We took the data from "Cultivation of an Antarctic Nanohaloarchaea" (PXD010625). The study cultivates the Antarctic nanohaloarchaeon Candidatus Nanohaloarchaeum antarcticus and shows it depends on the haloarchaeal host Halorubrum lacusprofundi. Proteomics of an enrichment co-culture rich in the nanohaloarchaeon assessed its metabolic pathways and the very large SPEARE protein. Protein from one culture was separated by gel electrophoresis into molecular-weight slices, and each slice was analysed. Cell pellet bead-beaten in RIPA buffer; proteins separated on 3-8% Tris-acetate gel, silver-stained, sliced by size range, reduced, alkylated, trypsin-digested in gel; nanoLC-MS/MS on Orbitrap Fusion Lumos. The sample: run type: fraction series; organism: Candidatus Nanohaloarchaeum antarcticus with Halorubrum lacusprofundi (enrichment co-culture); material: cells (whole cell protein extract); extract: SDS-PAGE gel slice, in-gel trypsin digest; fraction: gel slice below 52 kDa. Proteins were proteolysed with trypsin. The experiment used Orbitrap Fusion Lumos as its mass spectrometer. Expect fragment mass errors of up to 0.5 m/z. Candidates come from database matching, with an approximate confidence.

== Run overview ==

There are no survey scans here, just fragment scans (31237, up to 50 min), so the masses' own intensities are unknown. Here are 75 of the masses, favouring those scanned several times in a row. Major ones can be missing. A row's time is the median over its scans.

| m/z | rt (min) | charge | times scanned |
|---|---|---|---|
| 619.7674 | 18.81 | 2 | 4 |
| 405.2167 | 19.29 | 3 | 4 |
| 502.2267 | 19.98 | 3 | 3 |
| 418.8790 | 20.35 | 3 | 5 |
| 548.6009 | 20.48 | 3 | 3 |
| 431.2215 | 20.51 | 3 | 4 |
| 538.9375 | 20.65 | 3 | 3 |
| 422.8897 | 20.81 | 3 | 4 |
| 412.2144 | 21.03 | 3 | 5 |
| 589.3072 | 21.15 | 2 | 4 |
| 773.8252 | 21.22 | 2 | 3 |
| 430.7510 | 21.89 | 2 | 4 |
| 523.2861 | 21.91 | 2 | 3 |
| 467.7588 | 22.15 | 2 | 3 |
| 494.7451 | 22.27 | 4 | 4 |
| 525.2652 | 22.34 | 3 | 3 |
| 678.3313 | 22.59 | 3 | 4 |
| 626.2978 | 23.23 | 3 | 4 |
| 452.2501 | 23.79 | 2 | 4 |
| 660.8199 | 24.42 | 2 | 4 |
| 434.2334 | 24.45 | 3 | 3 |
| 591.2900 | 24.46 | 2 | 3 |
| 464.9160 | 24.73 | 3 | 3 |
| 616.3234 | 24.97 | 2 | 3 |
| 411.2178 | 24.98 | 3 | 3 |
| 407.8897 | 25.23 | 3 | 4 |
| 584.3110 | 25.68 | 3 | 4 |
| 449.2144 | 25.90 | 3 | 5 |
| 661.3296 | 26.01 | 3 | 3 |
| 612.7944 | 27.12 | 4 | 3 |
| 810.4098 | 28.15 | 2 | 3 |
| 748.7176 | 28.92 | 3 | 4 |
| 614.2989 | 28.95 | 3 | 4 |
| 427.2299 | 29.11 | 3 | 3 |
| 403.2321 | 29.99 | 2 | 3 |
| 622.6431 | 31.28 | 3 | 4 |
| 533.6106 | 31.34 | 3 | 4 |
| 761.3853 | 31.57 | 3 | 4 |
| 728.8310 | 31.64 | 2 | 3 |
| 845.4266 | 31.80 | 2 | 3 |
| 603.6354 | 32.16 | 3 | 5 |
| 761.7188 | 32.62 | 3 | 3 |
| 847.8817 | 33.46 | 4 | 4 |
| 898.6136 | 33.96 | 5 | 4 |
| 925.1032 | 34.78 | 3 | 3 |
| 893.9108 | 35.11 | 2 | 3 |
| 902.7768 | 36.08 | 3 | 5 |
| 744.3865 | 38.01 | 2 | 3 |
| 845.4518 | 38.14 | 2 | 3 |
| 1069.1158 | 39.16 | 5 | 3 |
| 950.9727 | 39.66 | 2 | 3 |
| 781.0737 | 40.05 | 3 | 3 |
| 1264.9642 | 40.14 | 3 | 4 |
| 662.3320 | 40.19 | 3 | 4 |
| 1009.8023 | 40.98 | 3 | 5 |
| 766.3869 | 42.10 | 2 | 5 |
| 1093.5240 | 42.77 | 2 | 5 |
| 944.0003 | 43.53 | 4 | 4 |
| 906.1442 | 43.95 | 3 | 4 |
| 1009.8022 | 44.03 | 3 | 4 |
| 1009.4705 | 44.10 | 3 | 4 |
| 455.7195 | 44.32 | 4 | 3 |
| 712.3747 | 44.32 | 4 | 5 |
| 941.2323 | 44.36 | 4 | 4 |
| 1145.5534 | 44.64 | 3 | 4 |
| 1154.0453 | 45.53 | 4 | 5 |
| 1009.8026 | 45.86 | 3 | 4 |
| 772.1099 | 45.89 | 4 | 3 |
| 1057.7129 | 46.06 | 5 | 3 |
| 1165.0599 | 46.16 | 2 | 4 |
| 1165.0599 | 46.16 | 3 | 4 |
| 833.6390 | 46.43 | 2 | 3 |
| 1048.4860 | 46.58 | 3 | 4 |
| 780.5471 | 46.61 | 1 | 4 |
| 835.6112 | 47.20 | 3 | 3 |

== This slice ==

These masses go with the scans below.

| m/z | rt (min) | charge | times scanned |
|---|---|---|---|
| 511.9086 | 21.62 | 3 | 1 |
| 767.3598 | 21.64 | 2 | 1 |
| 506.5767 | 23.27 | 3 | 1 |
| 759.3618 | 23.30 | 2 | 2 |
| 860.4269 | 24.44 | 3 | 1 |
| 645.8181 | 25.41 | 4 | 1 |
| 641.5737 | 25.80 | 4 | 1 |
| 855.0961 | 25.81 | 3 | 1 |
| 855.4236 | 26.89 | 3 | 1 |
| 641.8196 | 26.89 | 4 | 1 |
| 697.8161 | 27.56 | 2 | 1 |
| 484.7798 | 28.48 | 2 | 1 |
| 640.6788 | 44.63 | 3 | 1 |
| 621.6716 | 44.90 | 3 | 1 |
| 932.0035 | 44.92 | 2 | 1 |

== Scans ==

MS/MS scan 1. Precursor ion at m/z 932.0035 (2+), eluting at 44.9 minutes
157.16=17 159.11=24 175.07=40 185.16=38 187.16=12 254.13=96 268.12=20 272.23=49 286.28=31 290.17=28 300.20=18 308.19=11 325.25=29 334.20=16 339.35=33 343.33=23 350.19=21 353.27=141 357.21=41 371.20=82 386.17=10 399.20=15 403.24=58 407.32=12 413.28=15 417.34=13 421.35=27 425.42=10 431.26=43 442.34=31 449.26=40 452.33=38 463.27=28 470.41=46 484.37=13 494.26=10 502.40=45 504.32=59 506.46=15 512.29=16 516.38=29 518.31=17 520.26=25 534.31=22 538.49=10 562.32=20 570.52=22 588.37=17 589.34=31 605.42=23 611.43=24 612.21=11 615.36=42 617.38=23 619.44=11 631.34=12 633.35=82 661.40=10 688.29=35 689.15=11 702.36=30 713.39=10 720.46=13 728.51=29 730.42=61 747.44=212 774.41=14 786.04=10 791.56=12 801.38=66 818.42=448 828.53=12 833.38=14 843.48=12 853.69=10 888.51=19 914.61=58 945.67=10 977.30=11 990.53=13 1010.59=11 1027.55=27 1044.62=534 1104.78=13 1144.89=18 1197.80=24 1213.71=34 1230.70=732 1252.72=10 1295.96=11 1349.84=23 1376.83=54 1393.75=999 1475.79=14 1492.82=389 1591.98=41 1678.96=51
Candidate sequences:
#1 ALSVVYWLLANETLDR (confident)
Annotation: y1 at 175.07, y2 at 290.17, y3 at 403.24, y4 at 504.32, y6 at 747.44, y7 at 818.42, y9 at 1044.62, y10 at 1230.70, y11 at 1393.75, y12 at 1492.82, y13 at 1591.98, y14 at 1678.96, b2 at 185.16, b3 at 272.23, b4 at 371.20, b5 at 470.41, y6-NH3 at 730.42, b3-H2O at 254.13, b4-H2O at 353.27, b5-H2O at 452.33, a4 at 343.33, a5 at 442.34, a6 at 605.42, y5 or b6 at 633.35, Imm-W at 159.11

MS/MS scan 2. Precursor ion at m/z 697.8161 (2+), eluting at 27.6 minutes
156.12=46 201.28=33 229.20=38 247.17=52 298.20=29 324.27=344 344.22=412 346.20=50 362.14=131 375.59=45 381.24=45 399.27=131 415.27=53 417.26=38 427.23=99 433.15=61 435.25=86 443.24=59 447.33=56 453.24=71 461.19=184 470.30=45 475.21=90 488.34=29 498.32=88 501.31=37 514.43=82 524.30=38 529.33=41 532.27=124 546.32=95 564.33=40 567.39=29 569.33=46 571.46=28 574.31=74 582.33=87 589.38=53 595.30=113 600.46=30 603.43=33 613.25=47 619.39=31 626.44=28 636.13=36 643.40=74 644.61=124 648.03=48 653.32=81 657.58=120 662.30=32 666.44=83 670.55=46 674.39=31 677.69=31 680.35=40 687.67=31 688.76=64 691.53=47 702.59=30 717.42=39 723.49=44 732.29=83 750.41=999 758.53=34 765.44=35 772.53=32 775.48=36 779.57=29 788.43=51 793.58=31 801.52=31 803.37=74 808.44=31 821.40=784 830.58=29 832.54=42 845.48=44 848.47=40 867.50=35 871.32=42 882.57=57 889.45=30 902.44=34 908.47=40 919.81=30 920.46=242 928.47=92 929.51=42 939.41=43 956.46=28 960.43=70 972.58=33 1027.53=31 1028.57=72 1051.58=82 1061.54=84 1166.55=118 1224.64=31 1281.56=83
Candidate sequences:
#1 IDDMVAPAEEPAH (confident)
Annotation: y1 at 156.12, y3 at 324.27, y4 at 453.24, y5 at 582.33, y6 at 653.32, y7 at 750.41, y8 at 821.40, y9 at 920.46, y10 at 1051.58, y11 at 1166.55, y12 at 1281.56, b2 at 229.20, b3 at 344.22, b4 at 475.21, b5 at 574.31, y4-H2O at 435.25, y5-H2O at 564.33, y7-H2O at 732.29, y8-H2O at 803.37, y9-H2O at 902.44, a5 at 546.32

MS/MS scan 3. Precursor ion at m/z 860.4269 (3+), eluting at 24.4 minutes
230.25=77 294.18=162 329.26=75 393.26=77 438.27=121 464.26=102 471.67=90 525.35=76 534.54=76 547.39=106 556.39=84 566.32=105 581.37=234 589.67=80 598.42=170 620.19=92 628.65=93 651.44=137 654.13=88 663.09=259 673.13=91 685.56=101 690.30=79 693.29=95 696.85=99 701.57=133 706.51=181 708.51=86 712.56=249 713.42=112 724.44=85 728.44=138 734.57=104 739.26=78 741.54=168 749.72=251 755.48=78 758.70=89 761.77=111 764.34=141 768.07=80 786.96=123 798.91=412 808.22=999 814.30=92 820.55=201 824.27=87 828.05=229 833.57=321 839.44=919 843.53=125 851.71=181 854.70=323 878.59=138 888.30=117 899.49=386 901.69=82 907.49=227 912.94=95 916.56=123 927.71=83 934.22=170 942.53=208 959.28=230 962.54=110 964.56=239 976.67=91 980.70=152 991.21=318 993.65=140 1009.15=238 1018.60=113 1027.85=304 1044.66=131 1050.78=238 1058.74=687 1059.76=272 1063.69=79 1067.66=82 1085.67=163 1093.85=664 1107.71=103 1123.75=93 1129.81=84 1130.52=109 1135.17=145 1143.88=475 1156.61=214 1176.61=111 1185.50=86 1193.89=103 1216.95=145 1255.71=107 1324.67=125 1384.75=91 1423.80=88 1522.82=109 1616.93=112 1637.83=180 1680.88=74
Candidate sequences:
#1 GYIKHNGEPAQEVVDHGQGVAVM(ox)K (confident)
Annotation: y2 at 294.18, y3 at 393.26, y4 at 464.26, y9 at 942.53, y11 at 1156.61, y12 at 1255.71, y12++ at 628.65, y13 at 1384.75, y13++ at 693.29, y16 at 1680.88, y18++ at 934.22, y19++ at 991.21, y21++ at 1123.75, y21+++ at 749.72, b8 at 899.49, b10 at 1067.66, b10++ at 534.54, b12 at 1324.67, b12++ at 663.09, b13 at 1423.80, b13++ at 712.56, b14 at 1522.82, b15 at 1637.83, b16++ at 888.30, b17++ at 916.56, b18++ at 980.70, b19++ at 1009.15, b20++ at 1058.74, b21++ at 1093.85, b22++ at 1143.88, b5-H2O at 581.37, b10-H2O++ at 525.35, b17-H2O++ at 907.49, b12-H2O++ or b18+++ at 654.13, p-H2O+++ at 854.70

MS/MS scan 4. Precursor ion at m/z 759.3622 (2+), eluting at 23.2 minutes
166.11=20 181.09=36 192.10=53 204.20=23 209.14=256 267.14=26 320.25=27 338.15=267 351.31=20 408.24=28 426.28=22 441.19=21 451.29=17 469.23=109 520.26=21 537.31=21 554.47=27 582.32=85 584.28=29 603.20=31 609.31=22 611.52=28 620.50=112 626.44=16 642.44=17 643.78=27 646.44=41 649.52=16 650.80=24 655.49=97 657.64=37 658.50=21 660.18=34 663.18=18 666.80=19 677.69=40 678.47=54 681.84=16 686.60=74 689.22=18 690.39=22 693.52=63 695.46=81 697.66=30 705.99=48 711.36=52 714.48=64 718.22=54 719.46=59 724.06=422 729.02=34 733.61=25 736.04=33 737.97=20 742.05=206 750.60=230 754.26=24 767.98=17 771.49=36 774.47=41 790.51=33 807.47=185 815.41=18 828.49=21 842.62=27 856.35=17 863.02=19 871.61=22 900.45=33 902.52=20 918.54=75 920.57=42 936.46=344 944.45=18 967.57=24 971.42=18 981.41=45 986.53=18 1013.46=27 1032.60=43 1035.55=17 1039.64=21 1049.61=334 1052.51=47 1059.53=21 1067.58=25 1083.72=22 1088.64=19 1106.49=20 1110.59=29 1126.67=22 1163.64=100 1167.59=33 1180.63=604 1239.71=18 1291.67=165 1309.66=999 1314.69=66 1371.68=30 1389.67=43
Candidate sequences:
#1 AHEMIENREGFGK (confident)
Annotation: y2 at 204.20, y3 at 351.31, y4 at 408.24, y5 at 537.31, y7 at 807.47, y8 at 936.46, y9 at 1049.61, y10 at 1180.63, y11 at 1309.66, y11++ at 655.49, y12++ at 724.06, b2 at 209.14, b3 at 338.15, b4 at 469.23, b5 at 582.32, b6 at 711.36, b8 at 981.41, b9 at 1110.59, b10 at 1167.59, b11 at 1314.69, b12 at 1371.68, y5-NH3 at 520.26, y7-NH3 at 790.51, y8-H2O at 918.54, y9-NH3 at 1032.60, y10-NH3 at 1163.64, y11-H2O at 1291.67, b3-H2O at 320.25, a2 at 181.09, a4 at 441.19, p-H2O++ at 750.60

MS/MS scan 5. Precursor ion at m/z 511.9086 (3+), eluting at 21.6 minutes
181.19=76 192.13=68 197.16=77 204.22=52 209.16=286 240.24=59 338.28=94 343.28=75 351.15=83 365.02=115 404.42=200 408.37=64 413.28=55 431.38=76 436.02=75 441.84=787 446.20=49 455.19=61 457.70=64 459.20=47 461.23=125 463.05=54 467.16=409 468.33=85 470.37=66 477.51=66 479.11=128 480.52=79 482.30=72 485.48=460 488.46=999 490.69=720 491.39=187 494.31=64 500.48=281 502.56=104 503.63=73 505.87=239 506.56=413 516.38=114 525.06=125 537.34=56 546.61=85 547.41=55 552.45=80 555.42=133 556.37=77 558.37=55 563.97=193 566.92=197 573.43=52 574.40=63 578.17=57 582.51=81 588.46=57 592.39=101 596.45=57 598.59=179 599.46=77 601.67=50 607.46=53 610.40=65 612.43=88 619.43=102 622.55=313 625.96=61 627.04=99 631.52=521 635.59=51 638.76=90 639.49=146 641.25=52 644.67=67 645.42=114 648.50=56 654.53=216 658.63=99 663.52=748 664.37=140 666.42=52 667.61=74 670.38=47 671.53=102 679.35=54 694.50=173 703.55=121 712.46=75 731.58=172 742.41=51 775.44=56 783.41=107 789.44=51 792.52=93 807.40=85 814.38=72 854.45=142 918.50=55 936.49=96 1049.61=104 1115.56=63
Against scan 4, this peptide measures about 15.99 Da heavier. Recurring here: scan 4's b2, b3, y2, y4, y5, y8 and y9. Shifted by that mass, divided by the ion's charge: that scan's b4 to 485.48, b5 to 598.59, y11++ to 663.52.
Candidate sequences:
#1 AHEM(ox)IENREGFGK (confident)
Annotation: y2 at 204.22, y4 at 408.37, y5 at 537.34, y7++ at 404.42, y8 at 936.49, y9 at 1049.61, y11++ at 663.52, y12+++ at 488.46, b2 at 209.16, b3 at 338.28, b4 at 485.48, b5 at 598.59, b9++ at 563.97, b10++ at 592.39, b12++ at 694.50, b8-H2O++ at 490.69, b5 13C at 599.46

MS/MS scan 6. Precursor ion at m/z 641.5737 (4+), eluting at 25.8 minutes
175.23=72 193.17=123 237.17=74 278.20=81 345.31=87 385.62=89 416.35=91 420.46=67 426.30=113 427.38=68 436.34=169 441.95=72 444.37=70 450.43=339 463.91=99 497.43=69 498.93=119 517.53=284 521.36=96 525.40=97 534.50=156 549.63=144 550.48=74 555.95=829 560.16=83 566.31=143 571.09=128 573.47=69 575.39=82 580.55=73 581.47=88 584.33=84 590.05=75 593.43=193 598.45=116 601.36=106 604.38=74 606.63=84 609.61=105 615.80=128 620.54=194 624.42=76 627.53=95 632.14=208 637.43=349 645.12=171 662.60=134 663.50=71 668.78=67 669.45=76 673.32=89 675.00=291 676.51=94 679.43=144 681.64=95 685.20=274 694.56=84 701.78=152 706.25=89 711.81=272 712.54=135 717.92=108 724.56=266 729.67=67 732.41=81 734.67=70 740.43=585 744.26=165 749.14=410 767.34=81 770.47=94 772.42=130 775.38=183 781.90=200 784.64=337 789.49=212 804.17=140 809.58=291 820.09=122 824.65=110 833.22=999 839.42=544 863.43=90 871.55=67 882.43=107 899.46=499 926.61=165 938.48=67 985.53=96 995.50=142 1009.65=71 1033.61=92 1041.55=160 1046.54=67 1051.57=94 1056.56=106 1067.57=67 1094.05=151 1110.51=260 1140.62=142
Against scan 3, the neutral mass is about 15.99 Da lighter. The peaks in common include that scan's b8, b10, b10++, b13++ and b21++. Shifted by that mass, divided by the ion's charge: scan 3's y2 to 278.20, y9 to 926.61, y11 to 1140.62, y12++ to 620.54.
Candidate sequences:
#1 GYIKHNGEPAQEVVDHGQGVAVMK (confident)
Annotation: y2 at 278.20, y6 at 604.38, y7 at 732.41, y8 at 789.49, y9 at 926.61, y9++ at 463.91, y10 at 1041.55, y11 at 1140.62, y12++ at 620.54, y14++ at 749.14, y15++ at 784.64, y16++ at 833.22, y16+++ at 555.95, y20++ at 1051.57, b7 at 770.47, b8 at 899.46, b8++ at 450.43, b9++ at 498.93, b10 at 1067.57, b10++ at 534.50, b11++ at 598.45, b13++ at 712.54, b21++ at 1094.05, y8-NH3 at 772.42, b4-H2O at 444.37, b8-NH3 at 882.43, a2 at 193.17, p-H2O++++ at 637.43

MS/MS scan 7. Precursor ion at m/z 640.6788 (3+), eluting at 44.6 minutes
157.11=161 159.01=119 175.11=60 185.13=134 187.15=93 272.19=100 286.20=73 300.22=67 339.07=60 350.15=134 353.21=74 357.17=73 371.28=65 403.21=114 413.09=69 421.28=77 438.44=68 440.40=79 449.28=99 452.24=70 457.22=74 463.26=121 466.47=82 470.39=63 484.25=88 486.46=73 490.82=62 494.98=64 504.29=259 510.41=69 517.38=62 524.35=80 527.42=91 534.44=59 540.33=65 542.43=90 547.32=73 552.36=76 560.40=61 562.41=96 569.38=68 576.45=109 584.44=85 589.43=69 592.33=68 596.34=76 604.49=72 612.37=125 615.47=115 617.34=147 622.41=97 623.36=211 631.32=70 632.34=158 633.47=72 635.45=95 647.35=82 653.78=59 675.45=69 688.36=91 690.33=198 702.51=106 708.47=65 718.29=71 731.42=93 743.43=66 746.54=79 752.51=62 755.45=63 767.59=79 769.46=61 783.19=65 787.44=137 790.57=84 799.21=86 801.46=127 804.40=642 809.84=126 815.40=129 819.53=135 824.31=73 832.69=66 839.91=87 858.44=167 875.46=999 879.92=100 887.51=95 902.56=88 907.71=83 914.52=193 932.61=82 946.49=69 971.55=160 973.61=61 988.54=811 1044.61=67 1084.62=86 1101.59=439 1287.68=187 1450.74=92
Relative to scan 1, the neutral mass is about 57.02 Da heavier. Recurring here: scan 1's b2, b3, b4, b5, y1, y3 and y4. Shifted by that mass: scan 1's y6 to 804.40, y7 to 875.46, y9 to 1101.59, y10 to 1287.68, y11 to 1450.74.
Candidate sequences:
#1 ALSVVYWLLANE(cam)TLDR (probable)
Annotation: y1 at 175.11, y3 at 403.21, y4 at 504.29, y5 at 690.33, y6 at 804.40, y7 at 875.46, y8 at 988.54, y8++ at 494.98, y9 at 1101.59, y10 at 1287.68, y11 at 1450.74, b2 at 185.13, b3 at 272.19, b4 at 371.28, b5 at 470.39, b7 at 819.53, b8 at 932.61, y6-NH3 at 787.44, y7-NH3 at 858.44, y9-NH3 at 1084.62, y9-H2O++ at 542.43, b4-H2O at 353.21, b5-H2O at 452.24, b7-H2O at 801.46, b8-H2O at 914.52, a2 or y1-H2O at 157.11, Imm-W at 159.01

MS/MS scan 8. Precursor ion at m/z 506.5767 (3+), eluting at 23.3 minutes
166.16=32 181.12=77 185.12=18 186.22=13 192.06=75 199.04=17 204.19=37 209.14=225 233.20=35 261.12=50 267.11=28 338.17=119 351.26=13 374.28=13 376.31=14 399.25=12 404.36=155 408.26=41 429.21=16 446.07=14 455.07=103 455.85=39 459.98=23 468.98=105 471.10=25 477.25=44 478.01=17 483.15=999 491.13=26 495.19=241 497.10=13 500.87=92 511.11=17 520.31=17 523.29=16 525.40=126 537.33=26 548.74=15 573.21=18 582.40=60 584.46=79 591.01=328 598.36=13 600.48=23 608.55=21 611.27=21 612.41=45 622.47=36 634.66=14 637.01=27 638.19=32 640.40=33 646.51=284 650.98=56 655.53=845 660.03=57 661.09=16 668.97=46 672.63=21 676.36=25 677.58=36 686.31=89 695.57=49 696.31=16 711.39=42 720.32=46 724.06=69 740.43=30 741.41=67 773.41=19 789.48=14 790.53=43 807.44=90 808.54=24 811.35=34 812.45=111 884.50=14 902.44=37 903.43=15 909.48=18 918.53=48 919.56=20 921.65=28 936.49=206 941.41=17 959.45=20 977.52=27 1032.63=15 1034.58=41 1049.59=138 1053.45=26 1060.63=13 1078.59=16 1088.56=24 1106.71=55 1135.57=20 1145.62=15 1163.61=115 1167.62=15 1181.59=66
Same neutral mass as scan 4, at another charge and at about the same time. Recurring here: that scan's y2, y4, y5, y7, y8, y9, y11++ and y12++.
Candidate sequences:
#1 AHEMIENREGFGK (confident)
Annotation: y2 at 204.19, y4 at 408.26, y5 at 537.33, y7 at 807.44, y8 at 936.49, y8++ at 468.98, y9 at 1049.59, y9++ at 525.40, y10++ at 591.01, y11++ at 655.53, y12++ at 724.06, y12+++ at 483.15, b2 at 209.14, b3 at 338.17, b6 at 711.39, b10++ at 584.46, b12++ at 686.31, y6-NH3 at 676.36, y10-NH3 at 1163.61, y11-H2O++ at 646.51, a2 at 181.12, y7++ or b7-H2O++ at 404.36, p-H2O+++ at 500.87, y7 13C at 808.54

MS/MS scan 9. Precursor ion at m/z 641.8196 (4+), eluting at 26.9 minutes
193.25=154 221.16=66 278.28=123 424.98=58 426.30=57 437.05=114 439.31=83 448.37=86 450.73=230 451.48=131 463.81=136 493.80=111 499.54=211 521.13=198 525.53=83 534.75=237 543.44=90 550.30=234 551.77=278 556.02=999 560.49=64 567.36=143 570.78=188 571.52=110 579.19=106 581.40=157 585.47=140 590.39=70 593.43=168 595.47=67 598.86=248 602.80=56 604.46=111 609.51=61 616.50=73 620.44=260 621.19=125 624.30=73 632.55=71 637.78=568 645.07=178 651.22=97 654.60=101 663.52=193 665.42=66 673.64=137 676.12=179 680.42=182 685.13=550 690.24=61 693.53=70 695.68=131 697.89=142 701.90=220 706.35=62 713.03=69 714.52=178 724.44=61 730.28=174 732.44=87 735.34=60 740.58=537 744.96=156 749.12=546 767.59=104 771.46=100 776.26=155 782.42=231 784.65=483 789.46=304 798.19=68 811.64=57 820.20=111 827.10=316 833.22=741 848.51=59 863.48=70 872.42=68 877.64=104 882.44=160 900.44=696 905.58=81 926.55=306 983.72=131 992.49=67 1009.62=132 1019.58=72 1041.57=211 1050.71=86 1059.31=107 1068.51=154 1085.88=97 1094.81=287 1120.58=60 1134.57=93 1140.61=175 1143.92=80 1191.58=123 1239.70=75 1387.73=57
Compared with scan 6, the neutral mass is about 0.98 Da heavier. Shared peaks include scan 6's y9++, y10, y11, y12++, y14++, y15++, y16++ and y16+++.
Candidate sequences:
#1 GYIKHN(deam)GEPAQEVVDHGQGVAVMK (probable)
Annotation: y2 at 278.28, y4 at 448.37, y6 at 604.46, y7 at 732.44, y8 at 789.46, y9 at 926.55, y9++ at 463.81, y10 at 1041.57, y11 at 1140.61, y11++ at 570.78, y12 at 1239.70, y12++ at 620.44, y13++ at 685.13, y14++ at 749.12, y15++ at 784.65, y16++ at 833.22, y16+++ at 556.02, y19++ at 983.72, y22+++ at 782.42, b2 at 221.16, b8 at 900.44, b8++ at 450.73, b10 at 1068.51, b10++ at 534.75, b12++ at 663.52, b13++ at 713.03, b15++ at 820.20, b19++ at 1009.62, b19+++ at 673.64, b20++ at 1059.31, b21++ at 1094.81, b5-H2O at 581.40, b8-H2O at 882.44, a8 at 872.42, b9++ or y14+++ at 499.54, b11++ or y17+++ at 598.86, b7 or y8-H2O at 771.46

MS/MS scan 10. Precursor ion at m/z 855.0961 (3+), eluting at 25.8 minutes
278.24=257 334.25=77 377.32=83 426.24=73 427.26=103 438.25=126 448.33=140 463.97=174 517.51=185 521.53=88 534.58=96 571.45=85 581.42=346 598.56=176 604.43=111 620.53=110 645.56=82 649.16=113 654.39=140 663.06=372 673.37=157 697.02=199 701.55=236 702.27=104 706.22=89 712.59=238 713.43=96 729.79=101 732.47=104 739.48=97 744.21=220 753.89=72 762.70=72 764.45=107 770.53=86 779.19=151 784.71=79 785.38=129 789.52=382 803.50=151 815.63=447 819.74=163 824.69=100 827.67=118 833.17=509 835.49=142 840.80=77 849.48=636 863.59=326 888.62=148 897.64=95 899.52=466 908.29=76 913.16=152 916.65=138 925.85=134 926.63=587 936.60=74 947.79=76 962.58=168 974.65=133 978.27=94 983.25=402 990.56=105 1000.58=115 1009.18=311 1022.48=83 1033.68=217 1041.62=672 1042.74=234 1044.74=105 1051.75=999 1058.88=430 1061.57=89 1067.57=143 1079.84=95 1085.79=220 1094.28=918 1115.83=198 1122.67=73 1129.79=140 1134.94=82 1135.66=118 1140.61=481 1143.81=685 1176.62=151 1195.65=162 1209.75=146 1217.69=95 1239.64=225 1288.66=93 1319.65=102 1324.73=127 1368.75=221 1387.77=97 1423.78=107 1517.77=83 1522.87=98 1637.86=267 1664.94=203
The same neutral mass as scan 6, at another charge and at about the same time. The peaks in common include scan 6's y9, y9++, y10, y11, y12++, y15++, y16++ and y20++.
Candidate sequences:
#1 GYIKHNGEPAQEVVDHGQGVAVMK (confident)
Annotation: y2 at 278.24, y3 at 377.32, y4 at 448.33, y6 at 604.43, y7 at 732.47, y8 at 789.52, y9 at 926.63, y9++ at 463.97, y10 at 1041.62, y10++ at 521.53, y11 at 1140.61, y12 at 1239.64, y12++ at 620.53, y13 at 1368.75, y15++ at 784.71, y16 at 1664.94, y16++ at 833.17, y17++ at 897.64, y19++ at 983.25, y20++ at 1051.75, y21++ at 1115.83, b3 at 334.25, b7 at 770.53, b8 at 899.52, b10 at 1067.57, b10++ at 534.58, b11 at 1195.65, b11++ at 598.56, b12 at 1324.73, b12++ at 663.06, b13 at 1423.78, b13++ at 712.59, b14 at 1522.87, b15 at 1637.86, b15++ at 819.74, b17++ at 916.65, b19++ at 1009.18, b20++ at 1058.88, b21++ at 1094.28, b22++ at 1143.81, y11-H2O at 1122.67, b5-H2O at 581.42, p-H2O+++ at 849.48, y10 13C at 1042.74

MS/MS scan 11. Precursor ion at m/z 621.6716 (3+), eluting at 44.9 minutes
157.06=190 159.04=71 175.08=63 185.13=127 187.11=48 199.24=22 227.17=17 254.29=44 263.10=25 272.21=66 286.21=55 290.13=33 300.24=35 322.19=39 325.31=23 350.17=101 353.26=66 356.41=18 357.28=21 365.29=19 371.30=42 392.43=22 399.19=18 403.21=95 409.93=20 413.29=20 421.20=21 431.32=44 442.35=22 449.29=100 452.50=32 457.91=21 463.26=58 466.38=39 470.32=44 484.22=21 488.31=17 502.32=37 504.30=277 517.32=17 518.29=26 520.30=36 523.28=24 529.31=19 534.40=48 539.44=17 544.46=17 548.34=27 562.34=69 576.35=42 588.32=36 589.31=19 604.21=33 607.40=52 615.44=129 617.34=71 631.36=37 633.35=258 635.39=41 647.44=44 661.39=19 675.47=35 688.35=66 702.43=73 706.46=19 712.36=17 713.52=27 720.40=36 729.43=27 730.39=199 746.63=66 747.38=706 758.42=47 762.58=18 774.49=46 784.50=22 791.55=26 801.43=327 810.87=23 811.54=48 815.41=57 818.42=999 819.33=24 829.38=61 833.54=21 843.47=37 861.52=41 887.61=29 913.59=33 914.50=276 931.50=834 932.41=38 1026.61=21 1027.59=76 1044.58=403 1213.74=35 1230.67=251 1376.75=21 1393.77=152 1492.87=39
Same neutral mass as scan 1, at another charge and at about the same time. Shared peaks include scan 1's y2, y3, y4, y6, y7, y9, y11 and y12.
Candidate sequences:
#1 ALSVVYWLLANETLDR (confident)
Annotation: y1 at 175.08, y2 at 290.13, y3 at 403.21, y4 at 504.30, y6 at 747.38, y7 at 818.42, y8 at 931.50, y8++ at 466.38, y9 at 1044.58, y11 at 1393.77, y12 at 1492.87, b2 at 185.13, b3 at 272.21, b4 at 371.30, b5 at 470.32, y6-H2O at 729.43, y6-NH3 at 730.39, y9-H2O at 1026.61, b4-H2O at 353.26, a5 at 442.35, a2 or y1-H2O at 157.06, y5 or b6 at 633.35, b7-H2O or y7-NH3 at 801.43, b8-H2O or y8-NH3 at 914.50, y10 or b11 at 1230.67, Imm-W at 159.04

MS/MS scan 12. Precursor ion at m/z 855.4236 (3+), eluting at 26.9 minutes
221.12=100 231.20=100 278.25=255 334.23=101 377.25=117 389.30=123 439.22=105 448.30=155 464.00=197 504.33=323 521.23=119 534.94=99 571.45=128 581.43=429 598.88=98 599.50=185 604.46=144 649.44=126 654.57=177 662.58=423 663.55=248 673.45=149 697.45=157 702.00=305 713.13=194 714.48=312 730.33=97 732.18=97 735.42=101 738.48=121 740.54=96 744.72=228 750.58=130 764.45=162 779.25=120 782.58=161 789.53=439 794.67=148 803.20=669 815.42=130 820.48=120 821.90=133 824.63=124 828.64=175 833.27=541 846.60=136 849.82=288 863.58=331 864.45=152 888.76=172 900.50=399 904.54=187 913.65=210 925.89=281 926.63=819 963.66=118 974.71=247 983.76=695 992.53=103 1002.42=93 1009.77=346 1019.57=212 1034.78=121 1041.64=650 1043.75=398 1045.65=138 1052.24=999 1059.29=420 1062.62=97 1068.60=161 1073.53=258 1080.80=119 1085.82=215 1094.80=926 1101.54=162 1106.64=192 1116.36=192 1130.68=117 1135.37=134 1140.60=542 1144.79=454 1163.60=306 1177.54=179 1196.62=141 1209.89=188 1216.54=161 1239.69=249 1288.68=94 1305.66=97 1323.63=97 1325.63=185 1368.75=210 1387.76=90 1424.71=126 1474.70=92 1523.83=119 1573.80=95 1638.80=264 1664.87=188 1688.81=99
The same neutral mass as scan 9, in a different charge state and at about the same time. The peaks in common include that scan's y8, y9, y9++, y10, y11, y12, y16++ and y19++.
Candidate sequences:
#1 GYIKHN(deam)GEPAQEVVDHGQGVAVMK (confident)
Annotation: y2 at 278.25, y3 at 377.25, y4 at 448.30, y6 at 604.46, y8 at 789.53, y9 at 926.63, y9++ at 464.00, y10 at 1041.64, y11 at 1140.60, y12 at 1239.69, y13 at 1368.75, y16 at 1664.87, y16++ at 833.27, y19++ at 983.76, y20++ at 1052.24, y20+++ at 702.00, y21++ at 1116.36, y21+++ at 744.72, b2 at 221.12, b3 at 334.23, b5 at 599.50, b6 at 714.48, b8 at 900.50, b10 at 1068.60, b10++ at 534.94, b11 at 1196.62, b12 at 1325.63, b13 at 1424.71, b13++ at 713.13, b14 at 1523.83, b15 at 1638.80, b19++ at 1009.77, b20++ at 1059.29, b21++ at 1094.80, b23++ at 1209.89, b5-H2O at 581.43, b6-NH3 at 697.45, b11++ or y17+++ at 598.88, b12-H2O++ or b18+++ at 654.57, b16++ or y17-H2O++ at 888.76, p-H2O+++ at 849.82

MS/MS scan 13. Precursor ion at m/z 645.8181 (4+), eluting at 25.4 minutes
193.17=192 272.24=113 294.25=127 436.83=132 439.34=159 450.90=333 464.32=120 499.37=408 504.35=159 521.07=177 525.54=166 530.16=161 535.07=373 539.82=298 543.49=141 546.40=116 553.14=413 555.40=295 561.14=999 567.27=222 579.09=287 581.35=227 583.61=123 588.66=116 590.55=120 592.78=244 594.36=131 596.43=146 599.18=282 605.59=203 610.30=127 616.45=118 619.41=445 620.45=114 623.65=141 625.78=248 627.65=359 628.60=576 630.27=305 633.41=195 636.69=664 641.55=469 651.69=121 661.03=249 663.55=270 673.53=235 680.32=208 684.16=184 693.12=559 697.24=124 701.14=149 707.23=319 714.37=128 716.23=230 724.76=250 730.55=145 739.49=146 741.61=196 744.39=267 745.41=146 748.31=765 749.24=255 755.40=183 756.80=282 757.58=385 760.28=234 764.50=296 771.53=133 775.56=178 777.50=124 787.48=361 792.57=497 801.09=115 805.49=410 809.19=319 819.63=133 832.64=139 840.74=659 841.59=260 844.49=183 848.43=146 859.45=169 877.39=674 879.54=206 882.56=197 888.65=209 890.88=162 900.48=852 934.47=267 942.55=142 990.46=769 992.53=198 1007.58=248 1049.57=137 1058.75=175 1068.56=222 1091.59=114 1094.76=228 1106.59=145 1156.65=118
Relative to scan 3, the neutral mass is about 0.98 Da heavier. Shared peaks include scan 3's b12++, b16++, y2, y4, y9, y11, y12++ and y13++.
Candidate sequences:
#1 GYIKHN(deam)GEPAQEVVDHGQGVAVM(ox)K (probable)
Annotation: y2 at 294.25, y4 at 464.32, y7 at 748.31, y8 at 805.49, y9 at 942.55, y11 at 1156.65, y12++ at 628.60, y13++ at 693.12, y15++ at 792.57, y16++ at 840.74, y16+++ at 561.14, y20+++ at 707.23, b6 at 714.37, b7 at 771.53, b8 at 900.48, b8++ at 450.90, b9++ at 499.37, b10 at 1068.56, b10++ at 535.07, b12++ at 663.55, b16++ at 888.65, b21++ at 1094.76, b5-H2O at 581.35, a2 at 193.17, y8-H2O or y22+++ at 787.48, p-H2O++++ at 641.55, y7 13C at 749.24

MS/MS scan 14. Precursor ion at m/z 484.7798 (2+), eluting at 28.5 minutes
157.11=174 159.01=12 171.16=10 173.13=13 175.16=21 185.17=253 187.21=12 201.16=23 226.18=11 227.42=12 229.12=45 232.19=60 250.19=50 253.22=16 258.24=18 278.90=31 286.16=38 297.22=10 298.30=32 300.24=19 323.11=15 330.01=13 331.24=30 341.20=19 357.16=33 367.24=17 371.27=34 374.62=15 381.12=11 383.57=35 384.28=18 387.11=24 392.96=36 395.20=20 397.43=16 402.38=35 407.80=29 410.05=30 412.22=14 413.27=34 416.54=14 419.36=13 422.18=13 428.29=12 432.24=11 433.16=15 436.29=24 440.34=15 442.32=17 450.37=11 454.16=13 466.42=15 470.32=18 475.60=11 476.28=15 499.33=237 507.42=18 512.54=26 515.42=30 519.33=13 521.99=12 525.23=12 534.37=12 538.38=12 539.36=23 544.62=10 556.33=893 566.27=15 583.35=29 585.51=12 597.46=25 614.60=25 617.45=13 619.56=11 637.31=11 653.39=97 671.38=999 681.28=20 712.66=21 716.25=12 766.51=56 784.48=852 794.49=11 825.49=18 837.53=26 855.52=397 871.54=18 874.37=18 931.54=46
Candidate sequences:
#1 LALDGPAVGR (confident)
Annotation: y1 at 175.16, y2 at 232.19, y3 at 331.24, y4 at 402.38, y5 at 499.33, y5++ at 250.19, y6 at 556.33, y6++ at 278.90, y7 at 671.38, y8 at 784.48, y9 at 855.52, b2 at 185.17, b3 at 298.30, b4 at 413.27, y7-H2O at 653.39, y9-H2O at 837.53, y1-H2O or a2 at 157.11

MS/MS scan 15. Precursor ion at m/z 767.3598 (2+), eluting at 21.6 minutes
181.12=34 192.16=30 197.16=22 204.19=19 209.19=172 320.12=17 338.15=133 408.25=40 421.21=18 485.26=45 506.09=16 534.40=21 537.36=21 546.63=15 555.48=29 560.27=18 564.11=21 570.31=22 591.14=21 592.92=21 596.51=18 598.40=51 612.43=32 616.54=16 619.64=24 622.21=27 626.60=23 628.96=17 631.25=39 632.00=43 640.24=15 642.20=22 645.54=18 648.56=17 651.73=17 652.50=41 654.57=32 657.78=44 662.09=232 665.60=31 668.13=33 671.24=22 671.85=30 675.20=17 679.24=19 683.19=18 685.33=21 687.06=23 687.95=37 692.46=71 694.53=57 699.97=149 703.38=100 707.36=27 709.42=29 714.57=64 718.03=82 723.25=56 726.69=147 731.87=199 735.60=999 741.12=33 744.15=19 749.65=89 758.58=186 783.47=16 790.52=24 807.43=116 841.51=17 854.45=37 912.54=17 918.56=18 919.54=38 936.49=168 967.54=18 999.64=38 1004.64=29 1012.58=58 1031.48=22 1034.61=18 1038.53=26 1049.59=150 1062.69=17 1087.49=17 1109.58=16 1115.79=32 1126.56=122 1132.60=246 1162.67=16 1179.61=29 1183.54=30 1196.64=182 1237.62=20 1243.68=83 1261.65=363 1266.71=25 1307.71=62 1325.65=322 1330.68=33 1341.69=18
The same neutral mass as scan 5, in a different charge state and at about the same time. The peaks in common include that scan's b3, b4, b5, y2, y4, y5, y8 and y9.
Candidate sequences:
#1 AHEM(ox)IENREGFGK (confident)
Annotation: y2 at 204.19, y4 at 408.25, y5 at 537.36, y7 at 807.43, y8 at 936.49, y9 at 1049.59, y10 at 1196.64, y11 at 1325.65, y12++ at 731.87, b2 at 209.19, b3 at 338.15, b4 at 485.26, b5 at 598.40, b9 at 1126.56, b10 at 1183.54, b11 at 1330.68, y8-NH3 at 919.54, y9-H2O at 1031.48, y10-NH3 at 1179.61, y11-H2O at 1307.71, b6-H2O at 709.42, a2 at 181.12, a5 at 570.31, p-H2O++ at 758.58

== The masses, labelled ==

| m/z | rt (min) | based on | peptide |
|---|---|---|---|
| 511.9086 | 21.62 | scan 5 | AHEM(ox)IENREGFGK |
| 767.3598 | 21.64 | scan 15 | AHEM(ox)IENREGFGK |
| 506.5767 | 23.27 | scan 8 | AHEMIENREGFGK |
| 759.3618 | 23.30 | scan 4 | AHEMIENREGFGK |
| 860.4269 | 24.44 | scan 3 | GYIKHNGEPAQEVVDHGQGVAVM(ox)K |
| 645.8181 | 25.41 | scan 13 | GYIKHN(deam)GEPAQEVVDHGQGVAVM(ox)K |
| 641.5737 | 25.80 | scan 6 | GYIKHNGEPAQEVVDHGQGVAVMK |
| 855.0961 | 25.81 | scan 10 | GYIKHNGEPAQEVVDHGQGVAVMK |
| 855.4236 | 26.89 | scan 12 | GYIKHN(deam)GEPAQEVVDHGQGVAVMK |
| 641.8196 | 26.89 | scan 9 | GYIKHN(deam)GEPAQEVVDHGQGVAVMK |
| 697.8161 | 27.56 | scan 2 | IDDMVAPAEEPAH |
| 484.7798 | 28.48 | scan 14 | LALDGPAVGR |
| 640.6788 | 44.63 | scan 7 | ALSVVYWLLANE(cam)TLDR |
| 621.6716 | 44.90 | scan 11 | ALSVVYWLLANETLDR |
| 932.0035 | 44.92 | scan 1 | ALSVVYWLLANETLDR |